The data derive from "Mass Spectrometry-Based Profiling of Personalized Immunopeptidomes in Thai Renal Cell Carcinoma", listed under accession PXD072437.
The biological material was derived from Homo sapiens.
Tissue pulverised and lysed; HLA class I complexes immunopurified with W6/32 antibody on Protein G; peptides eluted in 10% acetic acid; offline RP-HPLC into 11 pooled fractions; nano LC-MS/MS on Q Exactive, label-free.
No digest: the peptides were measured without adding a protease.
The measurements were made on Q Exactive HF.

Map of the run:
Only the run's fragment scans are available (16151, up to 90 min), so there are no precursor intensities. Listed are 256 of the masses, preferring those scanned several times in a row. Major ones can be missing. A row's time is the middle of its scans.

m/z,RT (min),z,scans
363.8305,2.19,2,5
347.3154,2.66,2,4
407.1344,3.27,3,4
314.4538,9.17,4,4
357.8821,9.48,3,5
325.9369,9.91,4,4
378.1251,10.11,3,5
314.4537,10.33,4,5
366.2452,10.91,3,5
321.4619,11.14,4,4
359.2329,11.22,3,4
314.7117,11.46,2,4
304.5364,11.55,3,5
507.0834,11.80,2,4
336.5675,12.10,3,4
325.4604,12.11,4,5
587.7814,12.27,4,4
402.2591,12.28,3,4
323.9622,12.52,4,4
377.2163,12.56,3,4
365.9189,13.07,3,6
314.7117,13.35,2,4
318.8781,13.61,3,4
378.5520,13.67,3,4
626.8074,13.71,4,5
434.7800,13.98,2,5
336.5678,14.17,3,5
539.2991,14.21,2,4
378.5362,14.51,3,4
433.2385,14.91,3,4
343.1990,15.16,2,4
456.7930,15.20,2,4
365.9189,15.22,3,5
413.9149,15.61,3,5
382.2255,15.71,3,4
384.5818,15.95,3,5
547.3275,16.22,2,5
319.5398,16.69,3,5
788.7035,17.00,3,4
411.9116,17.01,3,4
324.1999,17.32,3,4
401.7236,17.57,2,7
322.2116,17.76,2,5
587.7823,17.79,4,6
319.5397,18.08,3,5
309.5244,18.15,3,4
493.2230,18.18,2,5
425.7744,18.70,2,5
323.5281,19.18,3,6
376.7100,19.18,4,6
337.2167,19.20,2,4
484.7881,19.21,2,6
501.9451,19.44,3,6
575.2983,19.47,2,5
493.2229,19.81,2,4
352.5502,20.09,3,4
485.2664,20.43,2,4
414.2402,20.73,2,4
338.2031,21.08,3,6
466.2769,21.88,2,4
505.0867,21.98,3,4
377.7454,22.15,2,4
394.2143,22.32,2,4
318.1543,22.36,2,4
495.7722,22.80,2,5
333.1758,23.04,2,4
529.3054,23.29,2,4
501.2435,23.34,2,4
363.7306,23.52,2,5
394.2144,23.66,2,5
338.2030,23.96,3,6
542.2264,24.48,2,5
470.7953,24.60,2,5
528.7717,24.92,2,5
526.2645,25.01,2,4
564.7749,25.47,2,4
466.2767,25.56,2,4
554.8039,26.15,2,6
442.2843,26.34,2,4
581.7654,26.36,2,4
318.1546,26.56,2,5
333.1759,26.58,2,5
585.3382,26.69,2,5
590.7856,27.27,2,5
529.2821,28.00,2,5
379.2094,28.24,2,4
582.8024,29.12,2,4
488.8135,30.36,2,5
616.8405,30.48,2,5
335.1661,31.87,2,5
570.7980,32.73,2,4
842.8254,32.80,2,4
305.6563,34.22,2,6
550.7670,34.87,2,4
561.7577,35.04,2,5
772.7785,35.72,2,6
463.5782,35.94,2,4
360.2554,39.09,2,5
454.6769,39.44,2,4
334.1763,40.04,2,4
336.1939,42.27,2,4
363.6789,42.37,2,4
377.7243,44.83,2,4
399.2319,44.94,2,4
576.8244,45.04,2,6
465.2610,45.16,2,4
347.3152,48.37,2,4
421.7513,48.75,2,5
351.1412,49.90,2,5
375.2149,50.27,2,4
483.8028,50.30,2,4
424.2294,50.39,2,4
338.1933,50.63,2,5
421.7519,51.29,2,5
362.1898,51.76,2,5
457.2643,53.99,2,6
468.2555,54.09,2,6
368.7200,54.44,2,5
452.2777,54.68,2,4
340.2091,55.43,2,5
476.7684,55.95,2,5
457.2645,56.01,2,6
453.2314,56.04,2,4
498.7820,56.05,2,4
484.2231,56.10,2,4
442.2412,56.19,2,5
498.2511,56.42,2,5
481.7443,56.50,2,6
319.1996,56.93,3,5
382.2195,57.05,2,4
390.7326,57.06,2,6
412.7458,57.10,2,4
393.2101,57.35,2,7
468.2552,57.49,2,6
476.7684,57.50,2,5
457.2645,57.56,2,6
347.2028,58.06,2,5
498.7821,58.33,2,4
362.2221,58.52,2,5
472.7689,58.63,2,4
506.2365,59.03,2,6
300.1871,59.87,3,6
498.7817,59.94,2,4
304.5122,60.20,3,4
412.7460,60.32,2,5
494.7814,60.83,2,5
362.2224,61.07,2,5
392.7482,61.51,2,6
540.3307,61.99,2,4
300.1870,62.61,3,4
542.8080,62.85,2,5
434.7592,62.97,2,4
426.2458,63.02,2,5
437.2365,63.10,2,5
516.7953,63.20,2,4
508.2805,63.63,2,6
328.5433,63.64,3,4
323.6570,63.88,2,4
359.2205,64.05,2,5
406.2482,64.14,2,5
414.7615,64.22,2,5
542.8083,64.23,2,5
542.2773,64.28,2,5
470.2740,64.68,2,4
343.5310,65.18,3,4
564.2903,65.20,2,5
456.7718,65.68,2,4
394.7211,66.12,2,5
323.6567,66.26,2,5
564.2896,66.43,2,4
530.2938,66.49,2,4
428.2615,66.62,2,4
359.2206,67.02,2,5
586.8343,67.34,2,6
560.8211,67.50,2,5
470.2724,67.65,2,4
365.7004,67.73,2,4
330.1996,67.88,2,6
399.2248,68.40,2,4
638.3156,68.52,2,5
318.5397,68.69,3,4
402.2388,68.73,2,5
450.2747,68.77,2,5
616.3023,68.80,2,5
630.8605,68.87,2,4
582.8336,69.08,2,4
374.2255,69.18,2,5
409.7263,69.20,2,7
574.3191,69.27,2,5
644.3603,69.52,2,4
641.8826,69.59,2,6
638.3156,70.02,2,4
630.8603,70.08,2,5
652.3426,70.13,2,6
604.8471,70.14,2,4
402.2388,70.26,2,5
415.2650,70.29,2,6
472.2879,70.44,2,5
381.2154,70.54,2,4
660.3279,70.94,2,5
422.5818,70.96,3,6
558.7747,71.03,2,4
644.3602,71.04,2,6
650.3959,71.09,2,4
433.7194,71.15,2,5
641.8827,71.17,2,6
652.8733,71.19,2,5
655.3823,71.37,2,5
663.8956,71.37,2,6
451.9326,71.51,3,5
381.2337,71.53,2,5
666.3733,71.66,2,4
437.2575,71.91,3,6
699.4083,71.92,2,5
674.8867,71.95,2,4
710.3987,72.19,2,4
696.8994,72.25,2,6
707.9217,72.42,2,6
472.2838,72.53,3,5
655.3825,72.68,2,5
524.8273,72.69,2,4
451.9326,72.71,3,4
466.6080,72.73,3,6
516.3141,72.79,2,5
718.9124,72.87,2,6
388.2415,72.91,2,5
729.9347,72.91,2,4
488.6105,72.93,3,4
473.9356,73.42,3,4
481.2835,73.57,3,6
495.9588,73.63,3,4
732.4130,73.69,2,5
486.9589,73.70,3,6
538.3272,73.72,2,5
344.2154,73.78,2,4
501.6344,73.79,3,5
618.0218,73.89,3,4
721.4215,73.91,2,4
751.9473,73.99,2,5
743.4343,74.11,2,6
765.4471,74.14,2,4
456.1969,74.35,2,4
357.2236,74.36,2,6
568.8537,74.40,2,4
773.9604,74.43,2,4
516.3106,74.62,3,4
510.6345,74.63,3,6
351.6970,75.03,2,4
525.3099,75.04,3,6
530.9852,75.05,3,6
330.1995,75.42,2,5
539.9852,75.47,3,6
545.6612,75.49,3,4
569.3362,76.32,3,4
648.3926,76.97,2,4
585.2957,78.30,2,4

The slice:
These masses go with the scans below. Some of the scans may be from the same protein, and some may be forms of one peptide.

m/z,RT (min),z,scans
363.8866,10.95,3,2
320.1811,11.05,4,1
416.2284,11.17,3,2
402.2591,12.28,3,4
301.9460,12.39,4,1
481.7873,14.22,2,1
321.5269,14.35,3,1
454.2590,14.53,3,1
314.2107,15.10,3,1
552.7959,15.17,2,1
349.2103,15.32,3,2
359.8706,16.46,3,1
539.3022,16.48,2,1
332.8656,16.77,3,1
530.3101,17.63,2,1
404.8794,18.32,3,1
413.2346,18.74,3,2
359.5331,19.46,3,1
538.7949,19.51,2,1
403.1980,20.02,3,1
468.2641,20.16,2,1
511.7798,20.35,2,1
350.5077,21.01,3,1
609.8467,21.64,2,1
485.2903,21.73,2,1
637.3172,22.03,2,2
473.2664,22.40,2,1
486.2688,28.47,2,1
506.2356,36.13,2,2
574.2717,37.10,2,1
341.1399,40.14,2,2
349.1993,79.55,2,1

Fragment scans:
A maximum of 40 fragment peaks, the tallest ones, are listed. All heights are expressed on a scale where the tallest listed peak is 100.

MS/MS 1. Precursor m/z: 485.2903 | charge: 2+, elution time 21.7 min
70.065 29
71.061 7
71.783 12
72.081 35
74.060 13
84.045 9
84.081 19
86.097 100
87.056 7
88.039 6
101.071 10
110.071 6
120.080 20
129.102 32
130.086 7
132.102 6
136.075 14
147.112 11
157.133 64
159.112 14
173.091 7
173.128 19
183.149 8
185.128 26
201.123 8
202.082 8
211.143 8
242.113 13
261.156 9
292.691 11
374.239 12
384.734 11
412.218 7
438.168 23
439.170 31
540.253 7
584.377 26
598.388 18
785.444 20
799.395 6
Peak labels:
  147.112 y1
  261.156 y2
  374.239 y3
  584.377 y5
  292.691 y5^2
  785.444 y7
  185.128 b2
  129.102 y1-H2O
  130.086 y1-NH3
  157.133 a2
  173.128 int. LS-CO
  183.149 int. PI-CO
  201.123 int. LS
  202.082 int. SN
  211.143 int. PI
  412.218 int. LSNP
  70.065 Imm-P
  84.081 Imm-K-NH3
  86.097 Imm-L/I
  87.056 Imm-N
Possible identities: {"ALSNPILNK": "99%"}
Source protein: Fidgetin-like protein 1 (FIGNL1, Q6PIW4)

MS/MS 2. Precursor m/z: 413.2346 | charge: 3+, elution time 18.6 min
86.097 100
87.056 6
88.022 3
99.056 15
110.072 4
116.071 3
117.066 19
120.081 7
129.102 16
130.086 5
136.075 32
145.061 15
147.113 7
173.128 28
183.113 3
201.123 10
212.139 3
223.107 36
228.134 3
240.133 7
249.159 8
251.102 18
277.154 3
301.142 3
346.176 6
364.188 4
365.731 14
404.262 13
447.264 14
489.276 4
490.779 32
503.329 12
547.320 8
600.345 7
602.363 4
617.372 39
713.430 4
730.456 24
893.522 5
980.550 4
Peak labels:
  147.113 y1
  404.262 y3
  503.329 y4
  617.372 y5
  730.456 y6
  365.731 y6^2
  893.522 y7
  447.264 y7^2
  980.550 y8
  490.779 y8^2
  547.320 y9^2
  145.061 b2
  129.102 y1-H2O
  130.086 y1-NH3
  600.345 y5-NH3
  713.430 y6-NH3
  240.133 b3-H2O
  117.066 a2
  173.128 int. SL-CO
  183.113 int. SL-H2O
  201.123 int. SL
  223.107 int. SY-CO
  228.134 int. LN
  249.159 int. YL-CO
  251.102 int. SY
  277.154 int. YL
  346.176 int. LSY-H2O
  364.188 int. LSY
  86.097 Imm-L/I
  87.056 Imm-N
  136.075 Imm-Y
Possible identities: {"GSLSYLNVTRK": "99%"}
Source protein: Cathepsin D (CTSD, P07339)

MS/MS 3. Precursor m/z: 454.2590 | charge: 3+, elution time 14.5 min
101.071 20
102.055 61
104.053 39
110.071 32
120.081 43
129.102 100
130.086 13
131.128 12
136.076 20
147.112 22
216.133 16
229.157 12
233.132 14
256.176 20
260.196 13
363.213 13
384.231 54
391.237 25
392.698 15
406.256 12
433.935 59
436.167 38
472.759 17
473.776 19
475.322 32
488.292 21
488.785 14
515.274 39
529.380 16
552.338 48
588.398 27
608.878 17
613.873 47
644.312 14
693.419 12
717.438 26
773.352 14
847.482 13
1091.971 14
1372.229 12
Peak labels:
  147.112 y1
  260.196 y2
  475.322 y4
  588.398 y5
  717.438 y6
  256.176 b2
  384.231 b3
  515.274 b4
  644.312 b5
  773.352 b6
  129.102 y1-H2O
  130.086 y1-NH3
  229.157 y4-H2O^2
  120.081 b2-NH3^2
  101.071 Imm-Q
  102.055 Imm-E
  104.053 Imm-M
Possible identities: {"RVQMEELSKLK": "99%"}
Source protein: Plectin (PLEC, Q15149)

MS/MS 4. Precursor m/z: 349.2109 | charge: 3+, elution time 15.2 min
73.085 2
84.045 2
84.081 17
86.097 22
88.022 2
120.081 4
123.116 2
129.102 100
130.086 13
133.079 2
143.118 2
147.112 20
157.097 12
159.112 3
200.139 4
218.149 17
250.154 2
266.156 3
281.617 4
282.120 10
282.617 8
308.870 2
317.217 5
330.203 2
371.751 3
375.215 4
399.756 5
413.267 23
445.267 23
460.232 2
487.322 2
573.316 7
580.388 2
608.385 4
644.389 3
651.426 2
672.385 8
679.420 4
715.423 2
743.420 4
Peak labels:
  147.112 y1
  218.149 y2
  317.217 y3
  159.112 y3^2
  487.322 y5
  371.751 y7^2
  445.267 y8^2
  330.203 y9^3
  157.097 b2
  460.232 b4
  130.086 y1-NH3
  200.139 y2-H2O
  413.267 y8-CH4SO^2
  129.102 a2
  84.081 Imm-K-NH3
  86.097 Imm-L/I
Possible identities: {"GVM(+15.99)RVGLVAK": "99%"}
Source protein: Interleukin enhancer-binding factor 3 (ILF3, Q12906)

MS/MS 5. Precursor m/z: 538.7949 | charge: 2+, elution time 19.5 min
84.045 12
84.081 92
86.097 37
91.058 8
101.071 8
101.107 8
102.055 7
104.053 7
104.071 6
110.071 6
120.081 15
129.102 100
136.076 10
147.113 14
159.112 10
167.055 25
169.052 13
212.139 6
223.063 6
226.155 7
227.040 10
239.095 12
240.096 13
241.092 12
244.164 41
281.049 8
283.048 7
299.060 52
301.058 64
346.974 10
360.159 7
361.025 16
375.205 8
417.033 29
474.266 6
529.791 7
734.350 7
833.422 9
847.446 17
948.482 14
Peak labels:
  147.113 y1
  244.164 y2
  375.205 y3
  734.350 y6
  847.446 y7
  948.482 y8
  474.266 b4
  833.422 b7
  129.102 y1-H2O
  226.155 y2-H2O
  212.139 b2-H2O
  101.107 a1
  529.791 p-H2O^2
  360.159 int. MEV
  84.045 Imm-E-H2O
  84.081 Imm-K-NH3
  86.097 Imm-L/I
  102.055 Imm-E
  104.053 Imm-M
Possible identities: {"KTLMEVMPK": "99%"}
Source protein: Cytoplasmic FMR1-interacting protein 1 (CYFIP1, Q7L576)

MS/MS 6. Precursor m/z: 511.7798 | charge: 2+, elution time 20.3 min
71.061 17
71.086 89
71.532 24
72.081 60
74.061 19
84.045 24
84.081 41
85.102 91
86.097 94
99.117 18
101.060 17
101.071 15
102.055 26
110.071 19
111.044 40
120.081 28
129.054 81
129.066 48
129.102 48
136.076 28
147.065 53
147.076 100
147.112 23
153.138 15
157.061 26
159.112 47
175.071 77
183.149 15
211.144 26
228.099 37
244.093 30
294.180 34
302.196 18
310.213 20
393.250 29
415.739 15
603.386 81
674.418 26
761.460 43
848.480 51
Peak labels:
  147.112 y1
  294.180 y2
  393.250 y3
  603.386 y5
  302.196 y5^2
  674.418 y6
  761.460 y7
  848.480 y8
  175.071 b2
  129.102 y1-H2O
  415.739 y8-H2O^2
  157.061 b2-H2O
  244.093 b3-H2O
  147.076 a2
  183.149 int. PI-CO
  211.144 int. PI
  310.213 int. PIV
  72.081 Imm-V
  84.081 Imm-K-NH3
  86.097 Imm-L/I
  120.081 Imm-F
Possible identities: {"SSSSAPIVFK": "99%"}
Source protein: Suppressor of cytokine signaling 6 (SOCS6, O14544)

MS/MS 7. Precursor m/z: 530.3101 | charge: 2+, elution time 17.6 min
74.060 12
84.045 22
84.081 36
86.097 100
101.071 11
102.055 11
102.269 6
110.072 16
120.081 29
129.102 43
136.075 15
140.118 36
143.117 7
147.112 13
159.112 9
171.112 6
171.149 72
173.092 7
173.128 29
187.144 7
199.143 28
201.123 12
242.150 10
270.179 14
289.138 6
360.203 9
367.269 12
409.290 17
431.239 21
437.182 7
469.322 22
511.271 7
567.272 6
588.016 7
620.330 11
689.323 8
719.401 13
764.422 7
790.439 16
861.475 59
Peak labels:
  147.112 y1
  620.330 y4
  719.401 y5
  360.203 y5^2
  790.439 y6
  861.475 y7
  431.239 y7^2
  199.143 b2
  270.179 b3
  129.102 y1-H2O
  171.149 a2
  242.150 int. VAA
  84.081 Imm-K-NH3
Possible identities: {"VVAAVMWRK": "99%"}
Source protein: HLA class I histocompatibility antigen, alpha chain F (HLA-F, P30511) (or a close relative)

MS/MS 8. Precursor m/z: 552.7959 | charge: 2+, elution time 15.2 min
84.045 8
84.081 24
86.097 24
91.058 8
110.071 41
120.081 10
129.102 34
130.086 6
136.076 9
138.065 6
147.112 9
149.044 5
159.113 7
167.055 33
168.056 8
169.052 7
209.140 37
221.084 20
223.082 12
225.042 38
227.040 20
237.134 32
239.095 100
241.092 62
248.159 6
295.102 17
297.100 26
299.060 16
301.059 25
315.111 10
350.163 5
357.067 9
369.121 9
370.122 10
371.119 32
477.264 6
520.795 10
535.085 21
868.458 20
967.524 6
Peak labels:
  147.112 y1
  248.159 y2
  477.264 y4
  868.458 y7
  967.524 y8
  237.134 b2
  129.102 y1-H2O
  130.086 y1-NH3
  350.163 b3-H2O
  209.140 a2
  84.045 Imm-Q-NH3
  84.081 Imm-K-NH3
  86.097 Imm-L/I
  110.071 Imm-H
  120.081 Imm-F
Possible identities: {"HVMLFTQTK": "99%"}
Source protein: Probable ATP-dependent RNA helicase DDX27 (DDX27, Q96GQ7)

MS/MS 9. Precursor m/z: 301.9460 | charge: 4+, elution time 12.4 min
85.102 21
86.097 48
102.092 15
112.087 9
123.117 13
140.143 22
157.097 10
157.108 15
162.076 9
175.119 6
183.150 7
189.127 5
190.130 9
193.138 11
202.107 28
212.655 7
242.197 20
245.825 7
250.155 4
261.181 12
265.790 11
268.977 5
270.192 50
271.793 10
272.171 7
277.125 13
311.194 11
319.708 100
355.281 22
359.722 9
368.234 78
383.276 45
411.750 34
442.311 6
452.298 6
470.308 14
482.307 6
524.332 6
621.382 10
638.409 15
Peak labels:
  175.119 y1
  272.171 y2
  638.409 y5
  319.708 y5^2
  368.234 y6^2
  245.825 y6^3
  411.750 y7^2
  270.192 b2
  383.276 b3
  470.308 b4
  157.108 y1-H2O
  524.332 y4-NH3
  621.382 y5-NH3
  311.194 y5-NH3^2
  359.722 y6-NH3^2
  452.298 b4-H2O
  242.197 a2
  355.281 a3
  442.311 a4
  86.097 Imm-L/I
  112.087 Imm-R-NH3
Possible identities: {"RLLSPPLRPR": "99%"}
Source protein: Attractin (ATRN, O75882)

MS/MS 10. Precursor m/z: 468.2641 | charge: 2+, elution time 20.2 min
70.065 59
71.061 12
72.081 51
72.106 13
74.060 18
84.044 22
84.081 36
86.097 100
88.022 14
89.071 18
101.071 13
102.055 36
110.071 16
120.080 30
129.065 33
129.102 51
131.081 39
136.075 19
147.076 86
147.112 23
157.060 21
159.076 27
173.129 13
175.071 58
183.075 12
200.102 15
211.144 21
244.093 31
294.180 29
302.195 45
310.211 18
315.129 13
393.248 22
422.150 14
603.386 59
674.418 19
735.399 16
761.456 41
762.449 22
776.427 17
Against scan 6, the neutral mass is about 87.03 Da lighter. Shared peaks include that scan's b2, y1, y2, y3, y5, y5^2, y6 and y7.
Peak labels:
  147.112 y1
  294.180 y2
  393.248 y3
  603.386 y5
  302.195 y5^2
  674.418 y6
  761.456 y7
  175.071 b2
  129.102 y1-H2O
  157.060 b2-H2O
  244.093 b3-H2O
  315.129 b4-H2O
  147.076 a2
  131.081 int. SA-CO
  159.076 int. SA
  211.144 int. PI
  310.211 int. PIV
  70.065 Imm-P
  72.081 Imm-V
  84.081 Imm-K-NH3
  86.097 Imm-L/I
  120.080 Imm-F
Possible identities: {"SSSAPIVFK": "99%"}
Source protein: Suppressor of cytokine signaling 6 (SOCS6, O14544)

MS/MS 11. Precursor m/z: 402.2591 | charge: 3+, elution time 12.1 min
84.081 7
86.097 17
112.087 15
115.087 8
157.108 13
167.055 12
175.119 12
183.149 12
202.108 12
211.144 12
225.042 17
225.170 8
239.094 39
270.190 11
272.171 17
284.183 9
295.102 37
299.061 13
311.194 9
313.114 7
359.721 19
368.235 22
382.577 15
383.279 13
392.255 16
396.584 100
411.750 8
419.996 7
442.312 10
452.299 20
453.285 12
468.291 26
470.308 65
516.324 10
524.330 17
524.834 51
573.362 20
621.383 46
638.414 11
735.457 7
Same neutral mass as scan 9, at another charge and at about the same time. Shared peaks include that scan's b2, b3, b4, y1, y2, y5, y6^2 and y7^2.
Peak labels:
  175.119 y1
  272.171 y2
  638.414 y5
  735.457 y6
  368.235 y6^2
  411.750 y7^2
  468.291 y8^2
  524.834 y9^2
  270.190 b2
  383.279 b3
  470.308 b4
  284.183 b5^2
  157.108 y1-H2O
  524.330 y4-NH3
  621.383 y5-NH3
  311.194 y5-NH3^2
  359.721 y6-NH3^2
  516.324 y9-NH3^2
  452.299 b4-H2O
  453.285 b4-NH3
  442.312 a4
  396.584 p-NH3^3
  183.149 int. PL-CO
  211.144 int. PL
  86.097 Imm-L/I
  112.087 Imm-R-NH3
Possible identities: {"RLLSPPLRPR": "99%"}
Source protein: Attractin (ATRN, O75882)

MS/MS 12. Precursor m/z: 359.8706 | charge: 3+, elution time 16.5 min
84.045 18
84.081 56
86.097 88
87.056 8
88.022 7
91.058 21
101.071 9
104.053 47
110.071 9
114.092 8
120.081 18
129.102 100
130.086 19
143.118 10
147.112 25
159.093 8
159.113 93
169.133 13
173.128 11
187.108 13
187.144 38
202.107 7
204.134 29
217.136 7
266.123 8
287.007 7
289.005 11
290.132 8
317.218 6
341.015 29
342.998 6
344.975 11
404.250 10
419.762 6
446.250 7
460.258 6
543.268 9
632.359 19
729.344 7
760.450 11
Peak labels:
  147.112 y1
  204.134 y2
  317.218 y3
  159.113 y3^2
  404.250 y4
  632.359 y6
  760.450 y7
  187.108 b2
  129.102 y1-H2O
  130.086 y1-NH3
  84.081 Imm-K-NH3
  86.097 Imm-L/I
  104.053 Imm-M
Possible identities: {"SVMKDISIGK": "99%"}
Source protein: Zinc finger protein 292 (ZNF292, O60281)

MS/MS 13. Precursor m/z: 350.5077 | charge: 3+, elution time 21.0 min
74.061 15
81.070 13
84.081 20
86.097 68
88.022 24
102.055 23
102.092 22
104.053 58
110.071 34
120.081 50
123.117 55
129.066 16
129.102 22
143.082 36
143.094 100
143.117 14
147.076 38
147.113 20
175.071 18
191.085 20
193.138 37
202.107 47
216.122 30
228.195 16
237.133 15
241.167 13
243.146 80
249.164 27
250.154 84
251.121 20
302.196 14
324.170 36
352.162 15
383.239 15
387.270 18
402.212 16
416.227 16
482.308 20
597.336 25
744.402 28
Peak labels:
  147.113 y1
  74.061 y1^2
  383.239 y3
  482.308 y4
  597.336 y5
  744.402 y6
  175.071 b2
  129.102 y1-H2O
  147.076 a2
  352.162 int. DVH
  84.081 Imm-K-NH3
  104.053 Imm-M
  110.071 Imm-H
  120.081 Imm-F
Possible identities: {"SSMFDVHVK": "99%"}
Source protein: Glycogen phosphorylase, brain form (PYGB, P11216)

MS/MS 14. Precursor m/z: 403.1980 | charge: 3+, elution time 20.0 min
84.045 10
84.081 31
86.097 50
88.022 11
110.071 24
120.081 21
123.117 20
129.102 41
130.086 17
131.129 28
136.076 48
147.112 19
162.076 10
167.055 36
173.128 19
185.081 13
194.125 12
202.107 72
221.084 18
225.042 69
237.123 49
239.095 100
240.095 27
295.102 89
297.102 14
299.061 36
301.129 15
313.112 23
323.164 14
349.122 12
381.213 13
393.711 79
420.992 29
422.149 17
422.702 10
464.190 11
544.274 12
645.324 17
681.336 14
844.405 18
Peak labels:
  147.112 y1
  381.213 y3
  544.274 y4
  681.336 y5
  844.405 y6
  422.702 y6^2
  129.102 y1-H2O
  130.086 y1-NH3
  173.128 a2
  84.081 Imm-K-NH3
  110.071 Imm-H
  120.081 Imm-F
  136.076 Imm-Y
Possible identities: {"VTYYHYFSK": "99%"}
Source protein: Spectrin beta chain, non-erythrocytic 1 (SPTBN1, Q01082)

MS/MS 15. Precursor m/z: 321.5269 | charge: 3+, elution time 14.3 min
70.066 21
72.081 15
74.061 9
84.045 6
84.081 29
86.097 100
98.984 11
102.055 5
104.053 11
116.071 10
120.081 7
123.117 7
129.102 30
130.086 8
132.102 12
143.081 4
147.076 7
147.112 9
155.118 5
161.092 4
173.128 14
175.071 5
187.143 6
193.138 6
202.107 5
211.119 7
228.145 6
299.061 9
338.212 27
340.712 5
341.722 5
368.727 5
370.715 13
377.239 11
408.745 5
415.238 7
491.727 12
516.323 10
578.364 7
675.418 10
Peak labels:
  147.112 y1
  74.061 y1^2
  578.364 y5
  675.418 y6
  338.212 y6^2
  175.071 b2
  129.102 y1-H2O
  130.086 y1-NH3
  147.076 a2
  70.066 Imm-P
  72.081 Imm-V
  84.081 Imm-K-NH3
  86.097 Imm-L/I
  120.081 Imm-F
Possible identities: {"SSLPGVFKK": "95%"}
Source protein: Reversion-inducing cysteine-rich protein with Kazal motifs (RECK, O95980)

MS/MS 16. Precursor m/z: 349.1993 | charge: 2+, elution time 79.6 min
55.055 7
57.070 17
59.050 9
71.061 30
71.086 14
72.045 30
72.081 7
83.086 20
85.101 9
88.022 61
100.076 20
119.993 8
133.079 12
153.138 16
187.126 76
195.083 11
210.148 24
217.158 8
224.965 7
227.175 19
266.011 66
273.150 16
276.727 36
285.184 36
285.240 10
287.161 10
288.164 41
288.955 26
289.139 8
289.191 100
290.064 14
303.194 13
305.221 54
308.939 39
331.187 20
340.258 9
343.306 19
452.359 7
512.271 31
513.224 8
Peak labels: nothing assigned
Possible identities: unidentified

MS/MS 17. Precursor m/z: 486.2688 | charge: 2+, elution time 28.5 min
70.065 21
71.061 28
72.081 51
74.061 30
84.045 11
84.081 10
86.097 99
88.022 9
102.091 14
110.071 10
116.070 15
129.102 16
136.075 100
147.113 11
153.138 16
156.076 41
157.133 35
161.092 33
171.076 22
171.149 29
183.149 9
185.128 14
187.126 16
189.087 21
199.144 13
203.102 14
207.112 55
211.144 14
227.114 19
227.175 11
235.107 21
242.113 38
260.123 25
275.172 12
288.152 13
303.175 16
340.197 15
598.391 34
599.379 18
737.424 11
Peak labels:
  156.076 y1
  227.114 y2
  340.197 y3
  737.424 y7
  235.107 b2
  207.112 a2
  86.097 Imm-L/I
  110.071 Imm-H
  136.075 Imm-Y
Possible identities: {"YANGLILAH": "95%"}
Source protein: Cysteine-rich motor neuron 1 protein (CRIM1, Q9NZV1)

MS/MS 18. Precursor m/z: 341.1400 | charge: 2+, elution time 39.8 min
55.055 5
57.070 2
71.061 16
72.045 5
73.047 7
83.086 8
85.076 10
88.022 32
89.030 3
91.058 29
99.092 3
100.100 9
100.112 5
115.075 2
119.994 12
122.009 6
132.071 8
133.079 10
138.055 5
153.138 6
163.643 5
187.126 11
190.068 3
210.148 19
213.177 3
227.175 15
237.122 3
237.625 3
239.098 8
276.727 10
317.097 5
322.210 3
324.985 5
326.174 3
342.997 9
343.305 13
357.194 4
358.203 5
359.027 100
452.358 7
Peak labels: nothing assigned
Possible identities: unassigned

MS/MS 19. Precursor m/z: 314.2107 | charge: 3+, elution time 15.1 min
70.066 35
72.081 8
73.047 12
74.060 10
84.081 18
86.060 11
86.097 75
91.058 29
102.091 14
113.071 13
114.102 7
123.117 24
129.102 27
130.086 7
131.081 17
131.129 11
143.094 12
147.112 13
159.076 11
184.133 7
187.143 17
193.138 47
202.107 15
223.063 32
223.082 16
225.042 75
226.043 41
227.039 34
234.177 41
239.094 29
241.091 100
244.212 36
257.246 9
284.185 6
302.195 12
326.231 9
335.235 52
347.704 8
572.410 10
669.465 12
Peak labels:
  147.112 y1
  74.060 y1^2
  187.143 y3^2
  572.410 y5
  669.465 y6
  335.235 y6^2
  159.076 b2
  129.102 y1-H2O
  130.086 y1-NH3
  131.081 a2
  70.066 Imm-P
  84.081 Imm-K-NH3
  86.097 Imm-L/I
Possible identities: {"GTLPAKLLK": "98%"}
Source protein: Prostaglandin reductase 3 (PTGR3, Q8N4Q0)

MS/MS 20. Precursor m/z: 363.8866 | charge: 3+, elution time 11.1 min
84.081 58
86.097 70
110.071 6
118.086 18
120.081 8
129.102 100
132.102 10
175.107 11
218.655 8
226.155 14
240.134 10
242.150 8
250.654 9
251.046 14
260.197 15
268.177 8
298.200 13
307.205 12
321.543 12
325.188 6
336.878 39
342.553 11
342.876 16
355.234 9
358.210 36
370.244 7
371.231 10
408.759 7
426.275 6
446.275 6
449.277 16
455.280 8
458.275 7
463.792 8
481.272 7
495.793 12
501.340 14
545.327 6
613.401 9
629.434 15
Peak labels:
  118.086 y1
  175.107 y2
  481.272 y8^2
  545.327 b4
  458.275 b7^2
  268.177 b2-NH3
  449.277 b7-H2O^2
  342.553 p-CH4SO^3
  358.210 p-NH3^3
  371.231 int. LEK
  84.081 Imm-K-NH3
  86.097 Imm-L/I
Possible identities: {"KRM(+15.99)LEKLGV": "99%"}
Source protein: Allograft inflammatory factor 1 (AIF1, P55008)

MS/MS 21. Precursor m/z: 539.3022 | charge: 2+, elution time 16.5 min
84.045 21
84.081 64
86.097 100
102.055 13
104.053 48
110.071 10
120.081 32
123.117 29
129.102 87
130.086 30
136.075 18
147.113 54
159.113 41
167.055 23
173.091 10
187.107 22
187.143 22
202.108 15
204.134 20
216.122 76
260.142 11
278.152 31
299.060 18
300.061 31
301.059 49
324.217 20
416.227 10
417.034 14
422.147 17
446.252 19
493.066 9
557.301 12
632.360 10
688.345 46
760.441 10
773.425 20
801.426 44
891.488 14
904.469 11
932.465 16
The same neutral mass as scan 12, in a different charge state and at about the same time. Shared peaks include that scan's b2, y1, y2 and y6.
Peak labels:
  147.113 y1
  204.134 y2
  632.360 y6
  891.488 y8
  187.107 b2
  129.102 y1-H2O
  130.086 y1-NH3
  159.113 a2
  84.081 Imm-K-NH3
  86.097 Imm-L/I
  104.053 Imm-M
Possible identities: {"SVMKDISIGK": "99%"}
Source protein: Zinc finger protein 292 (ZNF292, O60281)

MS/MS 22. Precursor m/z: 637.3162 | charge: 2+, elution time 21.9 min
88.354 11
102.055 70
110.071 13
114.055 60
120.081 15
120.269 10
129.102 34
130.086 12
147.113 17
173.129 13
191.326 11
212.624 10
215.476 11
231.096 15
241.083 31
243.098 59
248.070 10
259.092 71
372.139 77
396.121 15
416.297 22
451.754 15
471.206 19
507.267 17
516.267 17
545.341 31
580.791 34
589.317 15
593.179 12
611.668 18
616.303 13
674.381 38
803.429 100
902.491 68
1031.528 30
Peak labels: nothing assigned
Possible identities: no peptide assigned

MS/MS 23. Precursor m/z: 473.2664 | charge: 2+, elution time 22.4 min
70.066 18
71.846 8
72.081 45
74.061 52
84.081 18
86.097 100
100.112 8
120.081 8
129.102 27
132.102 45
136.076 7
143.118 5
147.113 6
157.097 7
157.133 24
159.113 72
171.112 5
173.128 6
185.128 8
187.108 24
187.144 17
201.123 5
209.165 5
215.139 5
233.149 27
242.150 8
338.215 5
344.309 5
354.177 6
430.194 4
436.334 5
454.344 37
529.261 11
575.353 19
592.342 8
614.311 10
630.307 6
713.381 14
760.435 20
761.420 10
Peak labels:
  132.102 y1
  233.149 y2
  242.150 b2
  529.261 b5
  713.381 b7
  215.139 y2-H2O
  74.061 Imm-T
  86.097 Imm-L/I
Possible identities: {"LQTADIATI": "70%"}
Source protein: Fidgetin-like protein 1 (FIGNL1, Q6PIW4), if the peptide is right

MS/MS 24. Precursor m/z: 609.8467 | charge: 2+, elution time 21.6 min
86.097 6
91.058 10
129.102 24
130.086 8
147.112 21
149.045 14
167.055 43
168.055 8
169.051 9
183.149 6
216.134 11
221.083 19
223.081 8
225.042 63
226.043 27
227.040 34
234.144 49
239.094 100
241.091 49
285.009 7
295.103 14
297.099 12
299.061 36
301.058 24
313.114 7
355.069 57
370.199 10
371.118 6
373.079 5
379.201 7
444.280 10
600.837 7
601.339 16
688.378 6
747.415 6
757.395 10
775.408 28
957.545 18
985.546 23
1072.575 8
Peak labels:
  147.112 y1
  234.144 y2
  444.280 y4
  601.339 b5
  688.378 b6
  775.408 b7
  985.546 b9
  1072.575 b10
  129.102 y1-H2O
  130.086 y1-NH3
  216.134 y2-H2O
  957.545 y9-H2O
  757.395 b7-H2O
  379.201 b7-H2O^2
  747.415 a7
  600.837 p-H2O^2
  86.097 Imm-L/I
Possible identities: {"RSFPLSSPISK": "99%"}
Source protein: Midasin (MDN1, Q9NU22)

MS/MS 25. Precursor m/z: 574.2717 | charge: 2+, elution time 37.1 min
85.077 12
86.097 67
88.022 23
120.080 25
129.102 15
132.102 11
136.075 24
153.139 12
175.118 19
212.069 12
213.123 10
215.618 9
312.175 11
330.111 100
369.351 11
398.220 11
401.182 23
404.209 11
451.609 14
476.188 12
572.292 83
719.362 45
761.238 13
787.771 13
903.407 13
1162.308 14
Peak labels:
  175.118 y1
  312.175 y2
  572.292 y4
  719.362 y5
  330.111 b3
  120.080 Imm-F
  136.075 Imm-Y
Possible identities: {"(-17.03)-QAM(+15.99)VFPYHR": "99%"}
Source protein: Neurogenic locus notch homolog protein 3 (NOTCH3, Q9UM47)

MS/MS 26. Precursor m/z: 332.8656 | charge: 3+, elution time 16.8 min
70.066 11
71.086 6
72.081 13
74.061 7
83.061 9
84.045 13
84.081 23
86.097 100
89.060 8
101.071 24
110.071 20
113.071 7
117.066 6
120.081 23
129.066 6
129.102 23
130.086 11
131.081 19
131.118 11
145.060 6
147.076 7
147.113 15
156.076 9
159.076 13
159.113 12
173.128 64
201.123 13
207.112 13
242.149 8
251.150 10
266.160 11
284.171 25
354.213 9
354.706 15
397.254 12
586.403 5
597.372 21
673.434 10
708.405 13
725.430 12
Peak labels:
  147.113 y1
  74.061 y1^2
  284.171 y2
  397.254 y3
  597.372 y5
  725.430 y6
  159.076 b2
  129.102 y1-H2O
  130.086 y1-NH3
  266.160 y2-H2O
  708.405 y6-NH3
  354.213 y6-H2O^2
  354.706 y6-NH3^2
  131.081 a2
  173.128 int. SL-CO
  201.123 int. SL
  242.149 int. LQ
  251.150 int. IH
  84.045 Imm-Q-NH3
  84.081 Imm-K-NH3
  86.097 Imm-L/I
  101.071 Imm-Q
  110.071 Imm-H
Possible identities: {"ASLQSIIHK": "99%"}
Source protein: WW domain-containing adapter protein with coiled-coil (WAC, Q9BTA9)

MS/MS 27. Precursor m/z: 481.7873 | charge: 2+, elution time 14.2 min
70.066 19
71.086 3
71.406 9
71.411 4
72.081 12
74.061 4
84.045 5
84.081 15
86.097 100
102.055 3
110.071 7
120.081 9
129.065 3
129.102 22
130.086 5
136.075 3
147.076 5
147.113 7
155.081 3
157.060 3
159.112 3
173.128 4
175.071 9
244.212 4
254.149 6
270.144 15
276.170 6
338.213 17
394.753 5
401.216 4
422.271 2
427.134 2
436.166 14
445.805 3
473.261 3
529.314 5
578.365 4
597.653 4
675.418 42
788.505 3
Same neutral mass as scan 15, in a different charge state and at about the same time. The peaks in common include scan 15's b2, y1, y5, y6 and y6^2.
Peak labels:
  147.113 y1
  422.271 y3
  578.365 y5
  675.418 y6
  338.213 y6^2
  788.505 y7
  394.753 y7^2
  175.071 b2
  129.102 y1-H2O
  130.086 y1-NH3
  157.060 b2-H2O
  270.144 b3-H2O
  147.076 a2
  155.081 int. PG
  254.149 int. PGV
  276.170 int. FK
  401.216 int. PGVF
  529.314 int. PGVFK
  70.066 Imm-P
  72.081 Imm-V
  84.081 Imm-K-NH3
  86.097 Imm-L/I
  120.081 Imm-F
Possible identities: {"SSLPGVFKK": "99%"}
Source protein: Reversion-inducing cysteine-rich protein with Kazal motifs (RECK, O95980)

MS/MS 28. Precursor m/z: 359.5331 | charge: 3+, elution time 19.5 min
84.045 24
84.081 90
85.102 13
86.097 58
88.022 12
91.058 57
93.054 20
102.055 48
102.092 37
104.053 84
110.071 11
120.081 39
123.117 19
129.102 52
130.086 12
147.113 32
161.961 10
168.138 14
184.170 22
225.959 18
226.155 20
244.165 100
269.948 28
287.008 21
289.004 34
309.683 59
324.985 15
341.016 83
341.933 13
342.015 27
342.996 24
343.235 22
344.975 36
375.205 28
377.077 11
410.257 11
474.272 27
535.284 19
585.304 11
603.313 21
The same neutral mass as scan 5, at another charge and at about the same time. Shared peaks include that scan's b4, y1, y2 and y3.
Peak labels:
  147.113 y1
  244.165 y2
  375.205 y3
  343.235 b3
  474.272 b4
  603.313 b5
  129.102 y1-H2O
  130.086 y1-NH3
  226.155 y2-H2O
  585.304 b5-H2O
  84.045 Imm-E-H2O
  84.081 Imm-K-NH3
  86.097 Imm-L/I
  102.055 Imm-E
  104.053 Imm-M
Possible identities: {"KTLMEVMPK": "99%"}
Source protein: Cytoplasmic FMR1-interacting protein 1 (CYFIP1, Q7L576)

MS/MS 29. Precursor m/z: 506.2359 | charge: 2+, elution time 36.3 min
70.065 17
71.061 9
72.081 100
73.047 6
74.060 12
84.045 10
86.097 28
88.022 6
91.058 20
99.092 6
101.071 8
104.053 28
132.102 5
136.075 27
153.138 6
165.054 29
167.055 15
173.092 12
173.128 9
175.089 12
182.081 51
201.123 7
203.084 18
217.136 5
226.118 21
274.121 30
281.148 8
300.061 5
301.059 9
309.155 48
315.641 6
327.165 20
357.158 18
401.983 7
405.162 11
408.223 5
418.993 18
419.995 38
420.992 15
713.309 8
Peak labels:
  182.081 y1
  281.148 y2
  203.084 b2
  274.121 b3
  405.162 b4
  713.309 b7-H2O
  175.089 a2
  173.128 int. TV-CO
  201.123 int. TV
  226.118 int. PQ
  309.155 int. PQT-H2O
  327.165 int. PQT
  357.158 int. MPQ
  70.065 Imm-P
  72.081 Imm-V
  74.060 Imm-T
  84.045 Imm-Q-NH3
  101.071 Imm-Q
  104.053 Imm-M
  136.075 Imm-Y
Possible identities: {"MAAMPQTVY": "99%"}
Source protein: Stromal membrane-associated protein 2 (SMAP2, Q8WU79)

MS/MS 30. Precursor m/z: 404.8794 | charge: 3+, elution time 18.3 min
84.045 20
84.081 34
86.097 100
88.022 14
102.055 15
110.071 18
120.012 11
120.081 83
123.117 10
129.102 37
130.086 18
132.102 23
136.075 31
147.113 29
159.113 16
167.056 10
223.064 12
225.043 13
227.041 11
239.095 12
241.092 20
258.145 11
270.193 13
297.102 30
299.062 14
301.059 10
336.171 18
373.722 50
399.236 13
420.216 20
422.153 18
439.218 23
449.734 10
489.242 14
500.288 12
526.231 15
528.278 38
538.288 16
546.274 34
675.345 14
Peak labels:
  147.113 y1
  439.218 y3
  538.288 y4
  270.193 b2
  399.236 b3
  528.278 b4
  675.345 b5
  129.102 y1-H2O
  130.086 y1-NH3
  258.145 y2-H2O
  84.045 Imm-E-H2O
  84.081 Imm-K-NH3
  86.097 Imm-L/I
  102.055 Imm-E
  120.081 Imm-F
  136.075 Imm-Y
Possible identities: {"RIEEFVYEK": "99%"}
Source protein: Endophilin-B1 (SH3GLB1, Q9Y371)

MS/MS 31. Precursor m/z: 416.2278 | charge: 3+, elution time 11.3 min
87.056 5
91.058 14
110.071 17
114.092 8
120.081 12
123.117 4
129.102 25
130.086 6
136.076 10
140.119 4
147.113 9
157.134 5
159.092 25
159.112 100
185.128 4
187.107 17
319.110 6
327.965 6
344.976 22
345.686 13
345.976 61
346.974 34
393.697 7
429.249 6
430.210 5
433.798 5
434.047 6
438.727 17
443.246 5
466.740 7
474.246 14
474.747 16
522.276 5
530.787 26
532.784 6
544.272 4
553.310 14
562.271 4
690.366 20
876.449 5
Peak labels:
  147.113 y1
  553.310 y4
  690.366 y5
  345.686 y5^2
  876.449 y6
  438.727 y6^2
  474.246 y7^2
  530.787 y8^2
  187.107 b2
  129.102 y1-H2O
  130.086 y1-NH3
  430.210 y6-NH3^2
  522.276 y8-NH3^2
  159.112 a2
  157.134 int. LA-CO
  185.128 int. LA
  110.071 Imm-H
  136.076 Imm-Y
  159.092 Imm-W
  474.747 y7^2 M+1
Possible identities: {"SVLAWHSRYK": "99%"}
Source protein: NAD-capped RNA hydrolase NUDT12 (NUDT12, Q9BQG2)

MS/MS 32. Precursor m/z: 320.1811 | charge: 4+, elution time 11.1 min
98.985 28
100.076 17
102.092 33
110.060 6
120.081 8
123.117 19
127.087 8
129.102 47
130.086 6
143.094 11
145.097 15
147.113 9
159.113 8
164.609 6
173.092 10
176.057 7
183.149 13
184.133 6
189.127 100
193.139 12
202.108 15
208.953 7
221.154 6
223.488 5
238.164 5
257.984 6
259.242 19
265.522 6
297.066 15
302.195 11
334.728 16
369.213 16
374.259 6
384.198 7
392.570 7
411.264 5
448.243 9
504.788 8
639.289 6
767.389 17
Peak labels:
  147.113 y1
  767.389 y6
  384.198 y6^2
  448.243 y7^2
  504.788 y8^2
  369.213 y9^3
  173.092 b2
  129.102 y1-H2O
  130.086 y1-NH3
  145.097 a2
  120.081 Imm-F
Possible identities: {"ATPLKGFMREK": "99%"}
Source protein: Bifunctional 3'-phosphoadenosine 5'-phosphosulfate synthase 2 (PAPSS2, O95340)

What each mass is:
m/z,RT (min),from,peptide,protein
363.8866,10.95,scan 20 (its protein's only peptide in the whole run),KRM(+15.99)LEKLGV,AIF1 (rests on one peptide)
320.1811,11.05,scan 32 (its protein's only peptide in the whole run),ATPLKGFMREK,PAPSS2 (rests on one peptide)
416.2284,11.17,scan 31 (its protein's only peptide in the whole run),SVLAWHSRYK,NUDT12 (rests on one peptide)
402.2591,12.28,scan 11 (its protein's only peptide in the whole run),RLLSPPLRPR,ATRN (rests on one peptide)
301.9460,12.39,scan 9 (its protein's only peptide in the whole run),RLLSPPLRPR,ATRN (rests on one peptide)
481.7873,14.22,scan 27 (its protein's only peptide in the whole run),SSLPGVFKK,RECK (rests on one peptide)
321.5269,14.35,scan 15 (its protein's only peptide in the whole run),SSLPGVFKK,RECK (rests on one peptide)
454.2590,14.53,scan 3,RVQMEELSKLK,PLEC
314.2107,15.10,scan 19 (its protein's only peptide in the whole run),GTLPAKLLK,PTGR3 (rests on one peptide)
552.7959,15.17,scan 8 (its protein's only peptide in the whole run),HVMLFTQTK,DDX27 (rests on one peptide)
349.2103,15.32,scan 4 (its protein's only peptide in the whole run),GVM(+15.99)RVGLVAK,ILF3 (rests on one peptide)
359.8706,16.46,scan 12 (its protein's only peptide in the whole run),SVMKDISIGK,ZNF292 (rests on one peptide)
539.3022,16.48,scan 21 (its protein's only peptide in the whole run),SVMKDISIGK,ZNF292 (rests on one peptide)
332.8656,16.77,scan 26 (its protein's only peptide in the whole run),ASLQSIIHK,WAC (rests on one peptide)
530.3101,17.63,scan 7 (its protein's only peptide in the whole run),VVAAVMWRK,HLA-F (or a close relative) (rests on one peptide)
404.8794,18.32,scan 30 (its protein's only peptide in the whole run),RIEEFVYEK,SH3GLB1 (rests on one peptide)
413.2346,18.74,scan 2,GSLSYLNVTRK,CTSD
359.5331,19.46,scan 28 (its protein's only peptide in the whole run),KTLMEVMPK,CYFIP1 (rests on one peptide)
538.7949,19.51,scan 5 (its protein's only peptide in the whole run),KTLMEVMPK,CYFIP1 (rests on one peptide)
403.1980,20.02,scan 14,VTYYHYFSK,SPTBN1
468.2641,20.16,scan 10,SSSAPIVFK,SOCS6
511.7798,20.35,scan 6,SSSSAPIVFK,SOCS6
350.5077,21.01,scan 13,SSMFDVHVK,PYGB
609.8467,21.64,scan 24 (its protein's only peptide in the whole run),RSFPLSSPISK,MDN1 (rests on one peptide)
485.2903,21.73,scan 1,ALSNPILNK,FIGNL1
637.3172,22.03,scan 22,no label,-
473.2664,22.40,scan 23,LQTADIATI (uncertain),"FIGNL1, if the peptide is right"
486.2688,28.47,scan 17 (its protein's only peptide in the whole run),YANGLILAH,CRIM1 (rests on one peptide)
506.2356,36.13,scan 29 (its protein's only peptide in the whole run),MAAMPQTVY,SMAP2 (rests on one peptide)
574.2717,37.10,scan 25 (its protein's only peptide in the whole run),(-17.03)-QAM(+15.99)VFPYHR,NOTCH3 (rests on one peptide)
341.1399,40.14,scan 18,no label,-
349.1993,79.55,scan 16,no label,-

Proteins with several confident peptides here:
- Scans 6 and 10: 2 peptides of Suppressor of cytokine signaling 6 (SOCS6, O14544). These scans cover residues 105-114 of its 535 residues.